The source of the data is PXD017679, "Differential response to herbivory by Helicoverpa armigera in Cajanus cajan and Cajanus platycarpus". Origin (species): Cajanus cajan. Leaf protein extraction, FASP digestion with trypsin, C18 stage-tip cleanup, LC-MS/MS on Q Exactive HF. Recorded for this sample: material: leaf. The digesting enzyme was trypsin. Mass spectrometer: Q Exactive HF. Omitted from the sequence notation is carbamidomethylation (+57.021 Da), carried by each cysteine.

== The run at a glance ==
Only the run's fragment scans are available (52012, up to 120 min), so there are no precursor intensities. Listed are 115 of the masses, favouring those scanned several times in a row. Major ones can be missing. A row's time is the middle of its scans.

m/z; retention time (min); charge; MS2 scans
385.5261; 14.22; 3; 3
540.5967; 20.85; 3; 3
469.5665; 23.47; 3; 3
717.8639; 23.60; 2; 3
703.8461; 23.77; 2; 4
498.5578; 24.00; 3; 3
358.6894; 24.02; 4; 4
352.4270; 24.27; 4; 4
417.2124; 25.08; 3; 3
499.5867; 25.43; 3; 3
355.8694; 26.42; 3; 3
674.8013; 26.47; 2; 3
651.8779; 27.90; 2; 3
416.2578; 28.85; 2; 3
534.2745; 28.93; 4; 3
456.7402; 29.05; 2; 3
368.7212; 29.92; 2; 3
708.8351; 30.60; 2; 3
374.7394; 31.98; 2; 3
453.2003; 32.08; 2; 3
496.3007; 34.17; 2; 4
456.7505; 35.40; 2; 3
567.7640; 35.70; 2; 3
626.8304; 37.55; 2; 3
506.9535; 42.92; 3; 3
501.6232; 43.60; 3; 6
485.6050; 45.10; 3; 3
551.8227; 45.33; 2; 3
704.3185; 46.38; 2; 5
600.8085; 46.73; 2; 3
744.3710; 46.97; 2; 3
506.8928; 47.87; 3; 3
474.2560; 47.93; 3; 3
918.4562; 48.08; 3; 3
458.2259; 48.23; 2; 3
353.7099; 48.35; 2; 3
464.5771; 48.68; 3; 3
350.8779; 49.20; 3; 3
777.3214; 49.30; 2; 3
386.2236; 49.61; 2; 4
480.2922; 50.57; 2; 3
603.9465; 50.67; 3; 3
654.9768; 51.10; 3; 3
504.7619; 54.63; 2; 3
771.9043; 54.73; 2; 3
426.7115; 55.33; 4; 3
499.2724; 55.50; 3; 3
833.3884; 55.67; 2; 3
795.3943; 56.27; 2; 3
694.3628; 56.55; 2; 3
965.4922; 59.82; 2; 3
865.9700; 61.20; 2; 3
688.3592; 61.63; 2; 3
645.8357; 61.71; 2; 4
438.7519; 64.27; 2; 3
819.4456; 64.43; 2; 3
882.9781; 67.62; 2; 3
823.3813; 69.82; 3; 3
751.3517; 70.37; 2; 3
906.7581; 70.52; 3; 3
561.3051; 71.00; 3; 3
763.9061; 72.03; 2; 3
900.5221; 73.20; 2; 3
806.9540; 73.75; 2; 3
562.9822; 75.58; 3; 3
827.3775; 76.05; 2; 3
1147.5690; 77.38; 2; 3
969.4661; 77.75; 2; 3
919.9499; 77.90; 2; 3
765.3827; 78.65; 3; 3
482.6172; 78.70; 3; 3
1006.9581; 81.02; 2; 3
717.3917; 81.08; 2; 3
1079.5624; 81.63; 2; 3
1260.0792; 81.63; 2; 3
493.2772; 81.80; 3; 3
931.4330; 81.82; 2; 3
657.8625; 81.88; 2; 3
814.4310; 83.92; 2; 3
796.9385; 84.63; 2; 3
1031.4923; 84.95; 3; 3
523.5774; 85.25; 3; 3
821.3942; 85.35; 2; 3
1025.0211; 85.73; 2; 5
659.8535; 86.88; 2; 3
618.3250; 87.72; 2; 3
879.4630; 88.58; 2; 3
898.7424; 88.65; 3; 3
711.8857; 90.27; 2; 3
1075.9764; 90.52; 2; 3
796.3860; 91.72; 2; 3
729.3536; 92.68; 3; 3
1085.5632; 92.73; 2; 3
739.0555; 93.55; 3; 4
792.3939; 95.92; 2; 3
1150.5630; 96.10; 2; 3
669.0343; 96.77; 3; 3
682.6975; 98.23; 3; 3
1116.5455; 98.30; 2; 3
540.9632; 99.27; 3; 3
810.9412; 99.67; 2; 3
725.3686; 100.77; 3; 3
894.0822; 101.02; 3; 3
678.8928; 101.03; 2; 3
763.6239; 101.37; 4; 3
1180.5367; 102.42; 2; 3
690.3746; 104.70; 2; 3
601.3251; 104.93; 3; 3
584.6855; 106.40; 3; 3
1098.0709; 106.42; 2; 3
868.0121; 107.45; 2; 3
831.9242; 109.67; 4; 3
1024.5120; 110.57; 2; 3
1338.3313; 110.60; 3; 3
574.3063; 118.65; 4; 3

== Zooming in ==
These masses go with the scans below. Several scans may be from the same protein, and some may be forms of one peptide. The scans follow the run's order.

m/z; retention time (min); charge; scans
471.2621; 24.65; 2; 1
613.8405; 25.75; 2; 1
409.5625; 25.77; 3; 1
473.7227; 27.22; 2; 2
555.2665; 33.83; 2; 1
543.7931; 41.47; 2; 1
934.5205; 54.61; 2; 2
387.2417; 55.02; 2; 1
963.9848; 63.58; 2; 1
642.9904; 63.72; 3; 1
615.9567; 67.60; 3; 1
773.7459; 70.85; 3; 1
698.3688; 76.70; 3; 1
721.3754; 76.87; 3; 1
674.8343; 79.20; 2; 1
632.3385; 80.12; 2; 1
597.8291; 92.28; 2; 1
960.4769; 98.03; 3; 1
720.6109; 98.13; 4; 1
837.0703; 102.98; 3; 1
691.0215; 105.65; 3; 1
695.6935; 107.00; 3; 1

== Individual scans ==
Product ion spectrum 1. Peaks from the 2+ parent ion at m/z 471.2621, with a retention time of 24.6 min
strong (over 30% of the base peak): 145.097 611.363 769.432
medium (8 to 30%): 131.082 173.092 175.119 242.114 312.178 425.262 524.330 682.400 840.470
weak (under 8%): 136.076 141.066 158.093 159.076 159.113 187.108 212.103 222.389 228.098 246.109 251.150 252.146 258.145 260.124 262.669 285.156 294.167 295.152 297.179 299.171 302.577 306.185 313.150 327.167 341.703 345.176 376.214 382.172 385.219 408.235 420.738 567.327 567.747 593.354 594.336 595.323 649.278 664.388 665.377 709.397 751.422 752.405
Matched peaks: [(175.119, "y1 +R"), (682.400, "y5"), (341.703, "y5++"), (769.432, "y6 +S"), (385.219, "y6++"), (840.470, "y7 +A"), (420.738, "y7++"), (173.092, "b2 +TA"), (260.124, "b3 +S"), (158.093, "y1-NH3"), (664.388, "y5-H2O"), (665.377, "y5-NH3"), (751.422, "y6-H2O"), (752.405, "y6-NH3"), (376.214, "y6-H2O++"), (242.114, "b3-H2O"), (145.097, "a2"), (131.082, "internal AS-CO"), (141.066, "internal AS-H2O"), (159.076, "internal AS"), (251.150, "internal HL")]
ID: TASEHLKR
Reliability: tentative

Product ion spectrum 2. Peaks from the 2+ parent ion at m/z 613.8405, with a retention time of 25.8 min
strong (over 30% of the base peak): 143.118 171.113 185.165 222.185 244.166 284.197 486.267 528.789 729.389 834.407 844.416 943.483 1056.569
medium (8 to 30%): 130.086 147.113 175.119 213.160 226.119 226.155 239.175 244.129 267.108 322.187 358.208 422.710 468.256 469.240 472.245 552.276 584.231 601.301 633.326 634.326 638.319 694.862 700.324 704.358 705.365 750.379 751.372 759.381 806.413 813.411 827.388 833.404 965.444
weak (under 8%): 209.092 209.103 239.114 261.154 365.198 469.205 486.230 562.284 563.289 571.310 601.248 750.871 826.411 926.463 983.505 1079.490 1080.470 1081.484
Matched peaks: [(147.113, "y1 +K"), (244.166, "y2 +P"), (358.208, "y3 +N"), (486.267, "y4 +Q"), (729.389, "y6 +KD"), (365.198, "y6++"), (844.416, "y7 +D"), (422.710, "y7++"), (943.483, "y8 +V"), (472.245, "y8++"), (1056.569, "y9 +L"), (528.789, "y9++"), (171.113, "b2 +AV"), (284.197, "b3 +L"), (130.086, "y1-NH3"), (226.155, "y2-H2O"), (468.256, "y4-H2O"), (469.240, "y4-NH3"), (826.411, "y7-H2O"), (827.388, "y7-NH3"), (926.463, "y8-NH3"), (143.118, "a2"), (185.165, "internal VL-CO"), (213.160, "internal VL"), (244.129, "internal DK"), (486.230, "internal KDQN")]
ID: AVLVDKDQNPK
Reliability: confident

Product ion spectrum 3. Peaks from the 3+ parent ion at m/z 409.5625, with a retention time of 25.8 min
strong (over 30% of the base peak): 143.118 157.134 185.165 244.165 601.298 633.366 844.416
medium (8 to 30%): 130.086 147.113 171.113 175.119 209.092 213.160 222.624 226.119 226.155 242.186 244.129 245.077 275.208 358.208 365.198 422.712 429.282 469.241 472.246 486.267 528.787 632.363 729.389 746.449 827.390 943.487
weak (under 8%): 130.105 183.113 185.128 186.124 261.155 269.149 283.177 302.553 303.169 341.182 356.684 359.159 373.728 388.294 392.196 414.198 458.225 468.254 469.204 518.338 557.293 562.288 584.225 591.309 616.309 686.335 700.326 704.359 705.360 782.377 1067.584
Same neutral mass as scan 2, at another charge and at about the same time. The peaks in common include that scan's y4, y6, y6++, y7, y7++, y8, y8++ and y9++.
Matched peaks: [(147.113, "y1 +K"), (244.165, "y2 +P"), (358.208, "y3 +N"), (486.267, "y4 +Q"), (601.298, "y5 +D"), (729.389, "y6 +K"), (365.198, "y6++"), (844.416, "y7 +D"), (422.712, "y7++"), (943.487, "y8 +V"), (472.246, "y8++"), (528.787, "y9++ +L"), (171.113, "b2 +AV"), (130.086, "y1-NH3"), (226.155, "y2-H2O"), (341.182, "y3-NH3"), (468.254, "y4-H2O"), (469.241, "y4-NH3"), (356.684, "y6-NH3++"), (827.390, "y7-NH3"), (414.198, "y7-NH3++"), (143.118, "a2"), (185.165, "internal VL-CO"), (213.160, "internal VL"), (244.129, "internal DK"), (359.159, "internal DKD"), (458.225, "internal VDKD")]
ID: AVLVDKDQNPK
Reliability: confident

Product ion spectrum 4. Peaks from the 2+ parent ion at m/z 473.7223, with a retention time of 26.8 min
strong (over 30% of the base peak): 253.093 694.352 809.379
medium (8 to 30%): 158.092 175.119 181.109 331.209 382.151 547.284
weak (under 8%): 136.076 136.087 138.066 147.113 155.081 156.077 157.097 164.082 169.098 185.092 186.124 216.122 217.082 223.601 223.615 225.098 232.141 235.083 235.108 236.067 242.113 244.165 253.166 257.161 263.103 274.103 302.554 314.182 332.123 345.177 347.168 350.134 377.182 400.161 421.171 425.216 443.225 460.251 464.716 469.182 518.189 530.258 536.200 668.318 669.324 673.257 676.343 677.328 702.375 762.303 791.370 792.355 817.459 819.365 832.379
Matched peaks: [(175.119, "y1 +R"), (331.209, "y3 +GV"), (460.251, "y4 +E"), (547.284, "y5 +S"), (694.352, "y6 +F"), (809.379, "y7 +D"), (253.093, "b2 +HD"), (400.161, "b3 +F"), (673.257, "b6 +SEG"), (158.092, "y1-NH3"), (257.161, "y2-NH3"), (314.182, "y3-NH3"), (443.225, "y4-NH3"), (530.258, "y5-NH3"), (676.343, "y6-H2O"), (677.328, "y6-NH3"), (791.370, "y7-H2O"), (792.355, "y7-NH3"), (235.083, "b2-H2O"), (382.151, "b3-H2O"), (469.182, "b4-H2O"), (225.098, "a2"), (464.716, "prec-H2O++"), (157.097, "internal GV"), (217.082, "internal SE"), (235.108, "internal FS"), (263.103, "internal DF"), (274.103, "internal SEG"), (332.123, "internal DFS-H2O"), (350.134, "internal DFS"), (421.171, "internal FSEG")]
ID: HDFSEGVR
Reliability: confident

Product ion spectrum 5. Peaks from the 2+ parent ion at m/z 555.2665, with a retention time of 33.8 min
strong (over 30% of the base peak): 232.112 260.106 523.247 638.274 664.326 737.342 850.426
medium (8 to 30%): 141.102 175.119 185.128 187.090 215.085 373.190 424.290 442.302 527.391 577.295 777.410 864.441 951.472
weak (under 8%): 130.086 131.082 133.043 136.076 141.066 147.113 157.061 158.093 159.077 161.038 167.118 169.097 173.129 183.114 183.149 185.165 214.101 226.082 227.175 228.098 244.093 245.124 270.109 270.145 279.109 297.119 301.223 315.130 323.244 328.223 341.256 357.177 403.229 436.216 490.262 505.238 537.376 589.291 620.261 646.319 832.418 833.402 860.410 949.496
Matched peaks: [(175.119, "y1 +R"), (436.216, "y4 +SSS"), (523.247, "y5 +S"), (638.274, "y6 +D"), (737.342, "y7 +V"), (850.426, "y8 +L"), (949.496, "y9 +V"), (260.106, "b2 +CV"), (373.190, "b3 +L"), (158.093, "y1-NH3"), (245.124, "y2-NH3"), (505.238, "y5-H2O"), (620.261, "y6-H2O"), (832.418, "y8-H2O"), (833.402, "y8-NH3"), (133.043, "a1"), (232.112, "a2")]
ID: CVLVDSSSSR
Reliability: confident

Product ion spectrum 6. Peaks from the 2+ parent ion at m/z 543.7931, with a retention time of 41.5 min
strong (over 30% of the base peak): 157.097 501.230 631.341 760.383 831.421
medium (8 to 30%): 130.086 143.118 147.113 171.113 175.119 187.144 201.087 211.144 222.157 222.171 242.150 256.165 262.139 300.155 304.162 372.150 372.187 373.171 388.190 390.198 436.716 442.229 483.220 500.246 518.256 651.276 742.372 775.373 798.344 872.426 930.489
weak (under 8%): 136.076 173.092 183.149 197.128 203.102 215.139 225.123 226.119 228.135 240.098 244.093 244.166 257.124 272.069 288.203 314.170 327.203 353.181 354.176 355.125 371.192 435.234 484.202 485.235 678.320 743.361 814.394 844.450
Matched peaks: [(147.113, "y1 +K"), (262.139, "y2 +D"), (390.198, "y3 +Q"), (518.256, "y4 +Q"), (631.341, "y5 +I"), (760.383, "y6 +E"), (831.421, "y7 +A"), (930.489, "y8 +V"), (157.097, "b2 +GV"), (256.165, "b3 +V"), (327.203, "b4 +A"), (130.086, "y1-NH3"), (372.187, "y3-H2O"), (373.171, "y3-NH3"), (500.246, "y4-H2O"), (501.230, "y4-NH3"), (742.372, "y6-H2O"), (743.361, "y6-NH3"), (814.394, "y7-NH3"), (143.118, "internal VA-CO"), (171.113, "internal VA"), (173.092, "internal AE-CO"), (201.087, "internal AE"), (242.150, "internal IQ"), (244.093, "internal QD"), (257.124, "internal QQ"), (300.155, "internal VAE"), (314.170, "internal AEI"), (353.181, "internal EIQ-H2O"), (371.192, "internal EIQ"), (372.150, "internal QQD"), (442.229, "internal AEIQ"), (485.235, "internal IQQD")]
ID: GVVAEIQQDK
Reliability: confident
Further peaks fit a co-eluting peptide: TIPPNEPYR (2+), giving y1 175.119, b2 215.139, y3 435.234, y5 678.320, y6 775.373, y7 872.426

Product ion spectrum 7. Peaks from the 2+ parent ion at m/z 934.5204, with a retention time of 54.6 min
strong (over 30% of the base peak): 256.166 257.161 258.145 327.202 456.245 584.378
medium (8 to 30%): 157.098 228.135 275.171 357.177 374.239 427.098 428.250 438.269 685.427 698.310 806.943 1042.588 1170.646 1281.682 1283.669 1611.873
Matched peaks: [(275.171, "y2 +QK"), (374.239, "y3 +V"), (584.378, "y5 +PL"), (685.427, "y6 +T"), (1042.588, "y9 +DKN"), (1170.646, "y10 +Q"), (1611.873, "y14"), (157.098, "b2 +GV"), (256.166, "b3 +V"), (327.202, "b4 +A"), (456.245, "b5 +E"), (1283.669, "b12"), (257.161, "y2-H2O"), (258.145, "y2-NH3"), (1281.682, "y11-NH3"), (428.250, "a5"), (228.135, "internal VQ"), (438.269, "internal PLVQ")]
ID: GVVAEIQQDKNTPLVQK at M+1
Reliability: confident

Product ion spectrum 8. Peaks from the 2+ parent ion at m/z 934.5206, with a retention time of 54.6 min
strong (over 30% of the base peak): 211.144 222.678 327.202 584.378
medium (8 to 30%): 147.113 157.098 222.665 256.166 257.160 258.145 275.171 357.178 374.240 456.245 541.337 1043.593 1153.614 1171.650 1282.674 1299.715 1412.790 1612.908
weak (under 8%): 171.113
Matched peaks: [(147.113, "y1 +K"), (275.171, "y2 +Q"), (374.240, "y3 +V"), (584.378, "y5 +PL"), (157.098, "b2 +GV"), (256.166, "b3 +V"), (327.202, "b4 +A"), (456.245, "b5 +E"), (257.160, "y2-H2O"), (258.145, "y2-NH3"), (1153.614, "y10-NH3"), (171.113, "internal VA"), (211.144, "internal PL")]
ID: GVVAEIQQDKNTPLVQK at M+1
Reliability: confident

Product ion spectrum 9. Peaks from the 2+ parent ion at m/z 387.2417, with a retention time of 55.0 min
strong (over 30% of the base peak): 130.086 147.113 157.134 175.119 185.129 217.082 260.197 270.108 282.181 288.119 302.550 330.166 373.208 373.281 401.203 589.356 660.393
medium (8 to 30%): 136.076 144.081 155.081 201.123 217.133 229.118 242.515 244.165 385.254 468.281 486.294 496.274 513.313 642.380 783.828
Matched peaks: [(147.113, "y1 +K"), (260.197, "y2 +L"), (373.281, "y3 +L"), (589.356, "y5 +ES"), (660.393, "y6 +A"), (185.129, "b2 +LA"), (401.203, "b4 +ES"), (130.086, "y1-NH3"), (642.380, "y6-H2O"), (496.274, "b5-H2O"), (157.134, "a2"), (373.208, "a4"), (201.123, "internal SL"), (217.082, "internal ES"), (270.108, "internal AES-H2O"), (288.119, "internal AES"), (330.166, "internal ESL")]
ID: LAESLLK
Reliability: leaning

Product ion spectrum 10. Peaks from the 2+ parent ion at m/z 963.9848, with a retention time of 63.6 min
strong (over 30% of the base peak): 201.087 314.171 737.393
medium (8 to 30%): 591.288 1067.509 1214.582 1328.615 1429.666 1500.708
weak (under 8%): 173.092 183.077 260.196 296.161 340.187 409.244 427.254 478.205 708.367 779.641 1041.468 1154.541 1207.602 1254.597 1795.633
Matched peaks: [(260.196, "y2 +IK"), (737.393, "y6"), (1067.509, "y9 +SQD"), (1214.582, "y10 +F"), (1328.615, "y11 +N"), (1429.666, "y12 +T"), (1500.708, "y13 +A"), (201.087, "b2 +EA"), (314.171, "b3 +L"), (427.254, "b4 +L"), (183.077, "b2-H2O"), (296.161, "b3-H2O"), (409.244, "b4-H2O"), (173.092, "a2"), (478.205, "internal QDPH"), (591.288, "internal PHQDI")]
ID: EALLATNFSQDPHQDIK
Reliability: confident

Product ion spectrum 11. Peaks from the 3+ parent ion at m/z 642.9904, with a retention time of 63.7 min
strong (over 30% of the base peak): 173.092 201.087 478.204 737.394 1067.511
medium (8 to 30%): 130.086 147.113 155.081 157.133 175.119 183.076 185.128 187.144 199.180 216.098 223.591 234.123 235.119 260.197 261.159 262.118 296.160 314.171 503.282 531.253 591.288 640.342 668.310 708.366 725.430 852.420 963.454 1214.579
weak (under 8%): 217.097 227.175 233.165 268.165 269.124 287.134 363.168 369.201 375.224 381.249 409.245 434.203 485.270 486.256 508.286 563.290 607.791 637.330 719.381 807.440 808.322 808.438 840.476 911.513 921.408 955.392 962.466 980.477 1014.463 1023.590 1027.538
Same neutral mass as scan 10, at another charge and at about the same time. The peaks in common include scan 10's b2, b3, y2, y6, y9 and y10.
Matched peaks: [(147.113, "y1 +K"), (260.197, "y2 +I"), (375.224, "y3 +D"), (503.282, "y4 +Q"), (640.342, "y5 +H"), (737.394, "y6 +P"), (369.201, "y6++"), (852.420, "y7 +D"), (980.477, "y8 +Q"), (1067.511, "y9 +S"), (1214.579, "y10 +F"), (607.791, "y10++"), (201.087, "b2 +EA"), (314.171, "b3 +L"), (130.086, "y1-NH3"), (485.270, "y4-H2O"), (486.256, "y4-NH3"), (719.381, "y6-H2O"), (962.466, "y8-H2O"), (963.454, "y8-NH3"), (183.076, "b2-H2O"), (296.160, "b3-H2O"), (409.245, "b4-H2O"), (173.092, "a2"), (157.133, "internal AL-CO"), (185.128, "internal AL"), (199.180, "internal LL-CO"), (216.098, "internal TN"), (227.175, "internal LL"), (234.123, "internal NF-CO"), (235.119, "internal PH"), (262.118, "internal NF"), (269.124, "internal ATN-H2O"), (287.134, "internal ATN"), (363.168, "internal TNF"), (434.203, "internal ATNF"), (478.204, "internal QDPH"), (591.288, "internal PHQDI")]
ID: EALLATNFSQDPHQDIK
Reliability: confident

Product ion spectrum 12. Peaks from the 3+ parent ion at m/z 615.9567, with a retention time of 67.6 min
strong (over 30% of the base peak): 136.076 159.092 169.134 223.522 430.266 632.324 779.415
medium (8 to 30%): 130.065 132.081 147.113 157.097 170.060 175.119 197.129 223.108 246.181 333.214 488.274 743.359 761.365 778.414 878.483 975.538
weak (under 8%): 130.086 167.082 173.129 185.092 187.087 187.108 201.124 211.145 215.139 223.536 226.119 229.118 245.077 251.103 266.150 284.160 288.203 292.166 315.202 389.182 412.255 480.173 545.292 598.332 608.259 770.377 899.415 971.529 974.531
Matched peaks: [(147.113, "y1 +K"), (246.181, "y2 +V"), (333.214, "y3 +S"), (430.266, "y4 +P"), (545.292, "y5 +D"), (632.324, "y6 +S"), (761.365, "y7 +E"), (292.166, "b2 +YK"), (770.377, "b6"), (899.415, "b7 +E"), (130.086, "y1-NH3"), (315.202, "y3-H2O"), (412.255, "y4-H2O"), (743.359, "y7-H2O"), (157.097, "internal PS-CO"), (167.082, "internal PS-H2O"), (185.092, "internal PS"), (187.108, "internal SV"), (201.124, "internal LD-CO"), (223.108, "internal SY-CO"), (229.118, "internal LD"), (245.077, "internal DE"), (251.103, "internal SY"), (266.150, "internal PSV-H2O"), (284.160, "internal PSV"), (136.076, "Y immonium"), (159.092, "W immonium")]
ID: YKSYLDEWESDPSVK
Reliability: confident

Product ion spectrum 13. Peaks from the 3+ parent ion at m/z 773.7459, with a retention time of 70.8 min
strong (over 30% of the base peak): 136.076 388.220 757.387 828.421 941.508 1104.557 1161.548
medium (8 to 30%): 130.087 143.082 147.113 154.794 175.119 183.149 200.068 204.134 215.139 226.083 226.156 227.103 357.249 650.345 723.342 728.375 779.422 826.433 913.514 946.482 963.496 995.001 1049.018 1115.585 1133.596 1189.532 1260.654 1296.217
Matched peaks: [(147.113, "y1 +K"), (204.134, "y2 +G"), (388.220, "y4 +PS"), (650.345, "y6 +YV"), (1115.585, "y11"), (757.387, "b7"), (828.421, "b8 +A"), (941.508, "b9 +I"), (1104.557, "b10 +Y"), (1260.654, "b12 +VG"), (130.087, "y1-NH3"), (826.433, "b16-NH3++"), (913.514, "a9"), (136.076, "Y immonium")]
ID: RISTPSDAIYVGLGTHYVPSGK at M+1
Reliability: fairly confident

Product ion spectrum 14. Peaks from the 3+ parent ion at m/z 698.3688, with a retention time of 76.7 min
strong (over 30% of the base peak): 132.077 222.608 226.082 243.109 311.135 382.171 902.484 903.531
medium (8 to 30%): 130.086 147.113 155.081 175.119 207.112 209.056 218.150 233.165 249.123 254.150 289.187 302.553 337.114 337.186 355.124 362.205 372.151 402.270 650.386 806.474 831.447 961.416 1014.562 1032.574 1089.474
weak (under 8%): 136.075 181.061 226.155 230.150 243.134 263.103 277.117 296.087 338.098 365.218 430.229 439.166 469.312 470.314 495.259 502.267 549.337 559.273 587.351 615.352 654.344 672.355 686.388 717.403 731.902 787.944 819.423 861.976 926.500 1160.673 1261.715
Matched peaks: [(147.113, "y1 +K"), (218.150, "y2 +A"), (289.187, "y3 +A"), (402.270, "y4 +L"), (549.337, "y5 +F"), (650.386, "y6 +T"), (806.474, "y8 +GV"), (903.531, "y9 +P"), (1032.574, "y10 +E"), (1160.673, "y11 +K"), (1261.715, "y12 +T"), (787.944, "y15++ +IEA"), (243.109, "b2 +NQ"), (372.151, "b3 +E"), (130.086, "y1-NH3"), (1014.562, "y10-H2O"), (226.082, "b2-NH3"), (355.124, "b3-NH3"), (155.081, "internal PG"), (230.150, "internal TK"), (243.134, "internal IE"), (249.123, "internal TF"), (254.150, "internal PGV"), (277.117, "internal EF"), (362.205, "internal TFL"), (430.229, "internal EATK"), (502.267, "internal PGVTF"), (615.352, "internal PGVTFL")]
ID: NQEFIEATKEPGVTFLAAK
Reliability: confident

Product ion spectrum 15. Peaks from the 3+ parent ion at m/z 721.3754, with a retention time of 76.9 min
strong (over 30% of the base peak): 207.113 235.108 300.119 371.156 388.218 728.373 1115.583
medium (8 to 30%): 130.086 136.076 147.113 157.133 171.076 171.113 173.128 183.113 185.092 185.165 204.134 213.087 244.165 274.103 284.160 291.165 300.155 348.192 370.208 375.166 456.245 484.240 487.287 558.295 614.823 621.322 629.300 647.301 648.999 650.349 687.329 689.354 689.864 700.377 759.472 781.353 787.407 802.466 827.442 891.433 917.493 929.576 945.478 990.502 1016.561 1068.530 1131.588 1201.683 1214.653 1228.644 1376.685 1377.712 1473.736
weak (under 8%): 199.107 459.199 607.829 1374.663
Matched peaks: [(147.113, "y1 +K"), (204.134, "y2 +G"), (291.165, "y3 +S"), (388.218, "y4 +P"), (487.287, "y5 +V"), (650.349, "y6 +Y"), (787.407, "y7 +H"), (945.478, "y9 +GT"), (1115.583, "y11 +GL"), (558.295, "y11++"), (1214.653, "y12 +V"), (607.829, "y12++"), (1377.712, "y13 +Y"), (689.354, "y13++"), (130.086, "y1-NH3"), (370.208, "y4-H2O"), (183.113, "b2-H2O"), (284.160, "b3-H2O"), (173.128, "a2"), (274.103, "internal SDA"), (300.119, "internal PSD"), (300.155, "internal DAI"), (348.192, "internal AIY"), (371.156, "internal PSDA"), (459.199, "internal GTHY"), (484.240, "internal PSDAI"), (647.301, "internal PSDAIY"), (136.076, "Y immonium")]
ID: ISTPSDAIYVGLGTHYVPSGK
Reliability: confident

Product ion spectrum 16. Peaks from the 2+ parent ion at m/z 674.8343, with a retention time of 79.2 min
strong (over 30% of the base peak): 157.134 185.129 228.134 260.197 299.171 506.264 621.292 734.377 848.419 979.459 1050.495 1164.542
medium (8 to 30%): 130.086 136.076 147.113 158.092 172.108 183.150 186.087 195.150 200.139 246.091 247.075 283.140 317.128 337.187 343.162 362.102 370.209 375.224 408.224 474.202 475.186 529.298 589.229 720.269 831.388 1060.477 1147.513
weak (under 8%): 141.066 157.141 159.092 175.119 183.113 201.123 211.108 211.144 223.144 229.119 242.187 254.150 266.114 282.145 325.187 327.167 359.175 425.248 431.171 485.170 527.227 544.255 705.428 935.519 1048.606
Matched peaks: [(147.113, "y1 +K"), (260.197, "y2 +L"), (375.224, "y3 +D"), (506.264, "y4 +M"), (621.292, "y5 +D"), (734.377, "y6 +L"), (848.419, "y7 +N"), (979.459, "y8 +M"), (1050.495, "y9 +A"), (1164.542, "y10 +N"), (185.129, "b2 +AL"), (299.171, "b3 +N"), (370.209, "b4 +A"), (130.086, "y1-NH3"), (242.187, "y2-H2O"), (359.175, "y6-NH3++"), (831.388, "y7-NH3"), (1147.513, "y10-NH3"), (282.145, "b3-NH3"), (157.134, "a2"), (158.092, "internal NA-CO"), (186.087, "internal NA"), (200.139, "internal LN-CO"), (201.123, "internal LD-CO"), (228.134, "internal LN"), (229.119, "internal LD"), (246.091, "internal MN"), (247.075, "internal DM"), (317.128, "internal NAM"), (343.162, "internal NLD"), (362.102, "internal DMD"), (431.171, "internal NAMN"), (474.202, "internal MNLD"), (475.186, "internal LDMD")]
ID: ALNAMNLDMDLK
Reliability: confident

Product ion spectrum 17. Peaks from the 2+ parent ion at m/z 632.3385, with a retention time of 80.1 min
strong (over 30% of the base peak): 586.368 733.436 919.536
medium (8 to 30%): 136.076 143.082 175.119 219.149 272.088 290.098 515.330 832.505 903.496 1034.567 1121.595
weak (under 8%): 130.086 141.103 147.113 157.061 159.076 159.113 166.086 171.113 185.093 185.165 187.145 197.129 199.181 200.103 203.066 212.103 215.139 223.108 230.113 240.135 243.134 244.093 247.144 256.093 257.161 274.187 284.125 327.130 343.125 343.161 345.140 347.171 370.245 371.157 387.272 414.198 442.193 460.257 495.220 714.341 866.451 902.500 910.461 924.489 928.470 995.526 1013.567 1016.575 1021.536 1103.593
Matched peaks: no assignments
ID: no reliable match

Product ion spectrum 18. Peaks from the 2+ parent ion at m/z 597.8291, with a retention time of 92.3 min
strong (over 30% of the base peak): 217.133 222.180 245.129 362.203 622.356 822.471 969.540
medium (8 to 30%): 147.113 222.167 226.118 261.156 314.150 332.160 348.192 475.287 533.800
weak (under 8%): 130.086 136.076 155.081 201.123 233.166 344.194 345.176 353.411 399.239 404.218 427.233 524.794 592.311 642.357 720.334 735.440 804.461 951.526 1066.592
Matched peaks: [(147.113, "y1 +K"), (261.156, "y2 +N"), (362.203, "y3 +T"), (475.287, "y4 +L"), (622.356, "y5 +F"), (735.440, "y6 +L"), (822.471, "y7 +S"), (969.540, "y8 +F"), (1066.592, "y9 +P"), (533.800, "y9++"), (226.118, "b3 +GAP"), (130.086, "y1-NH3"), (344.194, "y3-H2O"), (345.176, "y3-NH3"), (804.461, "y7-H2O"), (951.526, "y8-H2O"), (524.794, "y9-H2O++"), (201.123, "internal SL"), (217.133, "internal PF-CO"), (245.129, "internal PF"), (314.150, "internal PFS-H2O"), (332.160, "internal PFS"), (348.192, "internal FSL"), (592.311, "internal PFSLF")]
ID: GAPFSLFLTNK
Reliability: confident

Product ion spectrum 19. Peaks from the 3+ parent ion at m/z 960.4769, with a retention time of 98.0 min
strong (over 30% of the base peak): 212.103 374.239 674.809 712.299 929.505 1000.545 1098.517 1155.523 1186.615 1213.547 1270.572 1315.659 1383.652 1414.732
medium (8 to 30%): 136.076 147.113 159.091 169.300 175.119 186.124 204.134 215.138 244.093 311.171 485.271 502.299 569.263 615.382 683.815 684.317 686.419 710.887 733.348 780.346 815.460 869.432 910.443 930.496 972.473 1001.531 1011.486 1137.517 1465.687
Matched peaks: [(147.113, "y1 +K"), (204.134, "y2 +G"), (374.239, "y4 +GL"), (502.299, "y5 +Q"), (615.382, "y6 +I"), (686.419, "y7 +A"), (815.460, "y8 +E"), (929.505, "y9 +N"), (1000.545, "y10 +A"), (1186.615, "y11 +W"), (1315.659, "y12 +E"), (1414.732, "y13 +V"), (1155.523, "b10"), (683.815, "b12++ +PN"), (1465.687, "b13 +V"), (733.348, "b13++"), (186.124, "y2-H2O"), (485.271, "y5-NH3"), (1137.517, "b10-H2O"), (569.263, "b10-H2O++"), (674.809, "b12-H2O++"), (215.138, "a2"), (212.103, "internal PN"), (244.093, "internal NE"), (311.171, "internal PNV"), (159.091, "W immonium"), (684.317, "b12++ isotope")]
ID: ELKEHQSSTDPNVVEWANEAIQGLGK
Reliability: confident

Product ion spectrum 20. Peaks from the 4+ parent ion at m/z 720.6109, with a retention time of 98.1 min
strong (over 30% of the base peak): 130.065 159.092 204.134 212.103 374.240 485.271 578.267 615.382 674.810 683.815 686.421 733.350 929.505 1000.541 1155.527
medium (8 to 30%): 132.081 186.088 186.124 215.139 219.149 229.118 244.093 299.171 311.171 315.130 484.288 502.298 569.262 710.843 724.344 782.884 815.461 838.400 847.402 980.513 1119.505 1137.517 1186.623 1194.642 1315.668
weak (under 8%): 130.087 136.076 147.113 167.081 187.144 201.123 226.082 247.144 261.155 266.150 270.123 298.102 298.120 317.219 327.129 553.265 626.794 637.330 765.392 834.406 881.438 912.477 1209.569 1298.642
The same neutral mass as scan 19, at another charge and at about the same time. Shared peaks include that scan's y5, y6, y7, y8, y9, y10, y11 and y12.
Matched peaks: [(147.113, "y1 +K"), (204.134, "y2 +G"), (317.219, "y3 +L"), (374.240, "y4 +G"), (502.298, "y5 +Q"), (615.382, "y6 +I"), (686.421, "y7 +A"), (815.461, "y8 +E"), (929.505, "y9 +N"), (1000.541, "y10 +A"), (1186.623, "y11 +W"), (1315.668, "y12 +E"), (637.330, "b5"), (765.392, "b6 +Q"), (1155.527, "b10"), (578.267, "b10++"), (626.794, "b11++ +P"), (683.815, "b12++ +N"), (733.350, "b13++ +V"), (782.884, "b14++ +V"), (847.402, "b15++ +E"), (130.087, "y1-NH3"), (186.124, "y2-H2O"), (485.271, "y5-NH3"), (912.477, "y9-NH3"), (1298.642, "y12-NH3"), (834.406, "b7-H2O"), (1137.517, "b10-H2O"), (569.262, "b10-H2O++"), (674.810, "b12-H2O++"), (724.344, "b13-H2O++"), (838.400, "b15-H2O++"), (215.139, "a2"), (186.088, "internal AN"), (201.123, "internal VE-CO"), (212.103, "internal PN"), (226.082, "internal NE-H2O"), (229.118, "internal VE"), (244.093, "internal NE"), (299.171, "internal IQG"), (311.171, "internal PNV"), (315.130, "internal ANE"), (327.129, "internal DPN"), (159.092, "W immonium")]
ID: ELKEHQSSTDPNVVEWANEAIQGLGK
Reliability: confident

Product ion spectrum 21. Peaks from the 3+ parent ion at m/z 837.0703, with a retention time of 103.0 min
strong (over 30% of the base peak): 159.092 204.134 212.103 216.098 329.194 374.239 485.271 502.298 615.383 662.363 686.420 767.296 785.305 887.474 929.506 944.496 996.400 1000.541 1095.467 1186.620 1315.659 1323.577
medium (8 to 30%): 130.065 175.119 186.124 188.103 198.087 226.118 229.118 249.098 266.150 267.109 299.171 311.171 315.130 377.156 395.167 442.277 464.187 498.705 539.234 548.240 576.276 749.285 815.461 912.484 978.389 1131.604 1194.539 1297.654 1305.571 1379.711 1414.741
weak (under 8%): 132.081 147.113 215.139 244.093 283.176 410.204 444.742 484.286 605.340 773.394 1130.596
Relative to scan 19, this peptide measures about 370.22 Da lighter. Recurring here: that scan's y6, y7, y8, y9, y10, y11, y12 and y13. Moved by the same mass, divided by the ion's charge: scan 19's b10 to 785.305 (b7 here), b12++ to 498.705 (b9++ here), b13 to 1095.467 (b10 here), b13++ to 548.240 (b10++ here).
Matched peaks: [(147.113, "y1 +K"), (204.134, "y2 +G"), (374.239, "y4 +GL"), (502.298, "y5 +Q"), (615.383, "y6 +I"), (686.420, "y7 +A"), (815.461, "y8 +E"), (929.506, "y9 +N"), (1000.541, "y10 +A"), (1186.620, "y11 +W"), (1315.659, "y12 +E"), (1414.741, "y13 +V"), (267.109, "b2 +EH"), (395.167, "b3 +Q"), (198.087, "b3++"), (785.305, "b7"), (996.400, "b9 +PN"), (498.705, "b9++"), (1095.467, "b10 +V"), (548.240, "b10++"), (1194.539, "b11 +V"), (1323.577, "b12 +E"), (186.124, "y2-H2O"), (485.271, "y5-NH3"), (912.484, "y9-NH3"), (1297.654, "y12-H2O"), (249.098, "b2-H2O"), (377.156, "b3-H2O"), (464.187, "b4-H2O"), (767.296, "b7-H2O"), (978.389, "b9-H2O"), (539.234, "b10-H2O++"), (1305.571, "b12-H2O"), (188.103, "internal QS-CO"), (212.103, "internal PN"), (216.098, "internal QS"), (229.118, "internal VE"), (244.093, "internal NE"), (299.171, "internal IQG"), (311.171, "internal PNV"), (315.130, "internal ANE"), (159.092, "W immonium")]
ID: EHQSSTDPNVVEWANEAIQGLGK
Reliability: confident

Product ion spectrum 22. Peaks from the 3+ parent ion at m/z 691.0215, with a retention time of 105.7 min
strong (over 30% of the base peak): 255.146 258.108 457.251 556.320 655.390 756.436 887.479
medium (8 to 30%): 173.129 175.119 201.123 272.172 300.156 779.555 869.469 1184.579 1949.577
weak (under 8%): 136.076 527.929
Matched peaks: [(175.119, "y1 +R"), (272.172, "y2 +P"), (457.251, "y4 +AN"), (556.320, "y5 +V"), (655.390, "y6 +V"), (756.436, "y7 +T"), (887.479, "y8 +M"), (258.108, "b3 +AGE"), (1184.579, "b12"), (255.146, "y2-NH3"), (869.469, "y8-H2O"), (173.129, "internal LS-CO"), (201.123, "internal LS"), (300.156, "internal GEL")]
ID: AGELSAAELDNLMTVVANPR
Reliability: fairly confident

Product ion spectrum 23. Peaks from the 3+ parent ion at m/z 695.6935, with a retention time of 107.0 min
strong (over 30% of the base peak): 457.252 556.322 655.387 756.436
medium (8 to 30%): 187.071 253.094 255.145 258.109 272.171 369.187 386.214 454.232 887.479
Matched peaks: [(272.171, "y2 +PR"), (386.214, "y3 +N"), (457.252, "y4 +A"), (556.322, "y5 +V"), (655.387, "y6 +V"), (756.436, "y7 +T"), (887.479, "y8 +M"), (258.109, "b3 +AGE"), (255.145, "y2-NH3"), (369.187, "y3-NH3"), (454.232, "b5-H2O"), (187.071, "internal GE")]
ID: AGELTAAELDNLMTVVANPR
Reliability: fairly confident

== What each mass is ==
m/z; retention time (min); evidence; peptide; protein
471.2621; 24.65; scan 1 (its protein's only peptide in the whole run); TASEHLKR (uncertain); DUF7963 domain-containing protein (A0A151SNM1), if the peptide is right (rests on one peptide)
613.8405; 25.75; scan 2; AVLVDKDQNPK; 3-hydroxyisobutyryl-CoA hydrolase (A0A151T3H3)
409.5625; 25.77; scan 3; AVLVDKDQNPK; 3-hydroxyisobutyryl-CoA hydrolase (A0A151T3H3)
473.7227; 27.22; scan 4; HDFSEGVR; 3-hydroxyisobutyryl-CoA hydrolase (A0A151T3H3)
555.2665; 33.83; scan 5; CVLVDSSSSR; 3-hydroxyisobutyryl-CoA hydrolase (A0A151T3H3)
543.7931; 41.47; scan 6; GVVAEIQQDK; 3-hydroxyisobutyryl-CoA hydrolase (A0A151T3H3)
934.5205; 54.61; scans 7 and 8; GVVAEIQQDKNTPLVQK at M+1; 3-hydroxyisobutyryl-CoA hydrolase (A0A151T3H3)
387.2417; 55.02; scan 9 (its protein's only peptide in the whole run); LAESLLK (uncertain); Protein BRUSHY 1 (A0A151TL98), if the peptide is right (rests on one peptide)
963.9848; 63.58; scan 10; EALLATNFSQDPHQDIK; 3-hydroxyisobutyryl-CoA hydrolase (A0A151T3H3)
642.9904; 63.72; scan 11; EALLATNFSQDPHQDIK; 3-hydroxyisobutyryl-CoA hydrolase (A0A151T3H3)
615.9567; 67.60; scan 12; YKSYLDEWESDPSVK; 3-hydroxyisobutyryl-CoA hydrolase (A0A151T3H3)
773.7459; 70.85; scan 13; RISTPSDAIYVGLGTHYVPSGK at M+1; 3-hydroxyisobutyryl-CoA hydrolase (A0A151T3H3)
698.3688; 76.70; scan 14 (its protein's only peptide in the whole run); NQEFIEATKEPGVTFLAAK; Aspartic proteinase (A0A151SU18) (rests on one peptide)
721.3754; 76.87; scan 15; ISTPSDAIYVGLGTHYVPSGK; 3-hydroxyisobutyryl-CoA hydrolase (A0A151T3H3)
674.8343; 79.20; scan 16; ALNAMNLDMDLK; 3-hydroxyisobutyryl-CoA hydrolase (A0A151T3H3)
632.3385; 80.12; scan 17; no label; -
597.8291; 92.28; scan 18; GAPFSLFLTNK; 3-hydroxyisobutyryl-CoA hydrolase (A0A151T3H3)
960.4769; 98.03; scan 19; ELKEHQSSTDPNVVEWANEAIQGLGK; 3-hydroxyisobutyryl-CoA hydrolase (A0A151T3H3)
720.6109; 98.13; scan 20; ELKEHQSSTDPNVVEWANEAIQGLGK; 3-hydroxyisobutyryl-CoA hydrolase (A0A151T3H3)
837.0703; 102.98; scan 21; EHQSSTDPNVVEWANEAIQGLGK; 3-hydroxyisobutyryl-CoA hydrolase (A0A151T3H3)
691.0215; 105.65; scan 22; AGELSAAELDNLMTVVANPR; a variant or close relative of 40S ribosomal protein S18 (A0A151RIJ1)
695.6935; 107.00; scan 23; AGELTAAELDNLMTVVANPR; 40S ribosomal protein S18 (A0A151RIJ1)

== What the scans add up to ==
- Scans 2, 3, 4, 5, 6, 7, 8, 10, 11, 12, 13, 15, 16, 18, 19, 20 and 21: 13 peptides of 3-hydroxyisobutyryl-CoA hydrolase (KK1_016091, A0A151T3H3). These scans cover residues 25-61, 71-87, 218-239, 245-261, 300-336 and 373-391 of its 421 residues.
- Scans 22 and 23: 2 peptides of 40S ribosomal protein S18 (KK1_036180, A0A151RIJ1) or of its close relatives.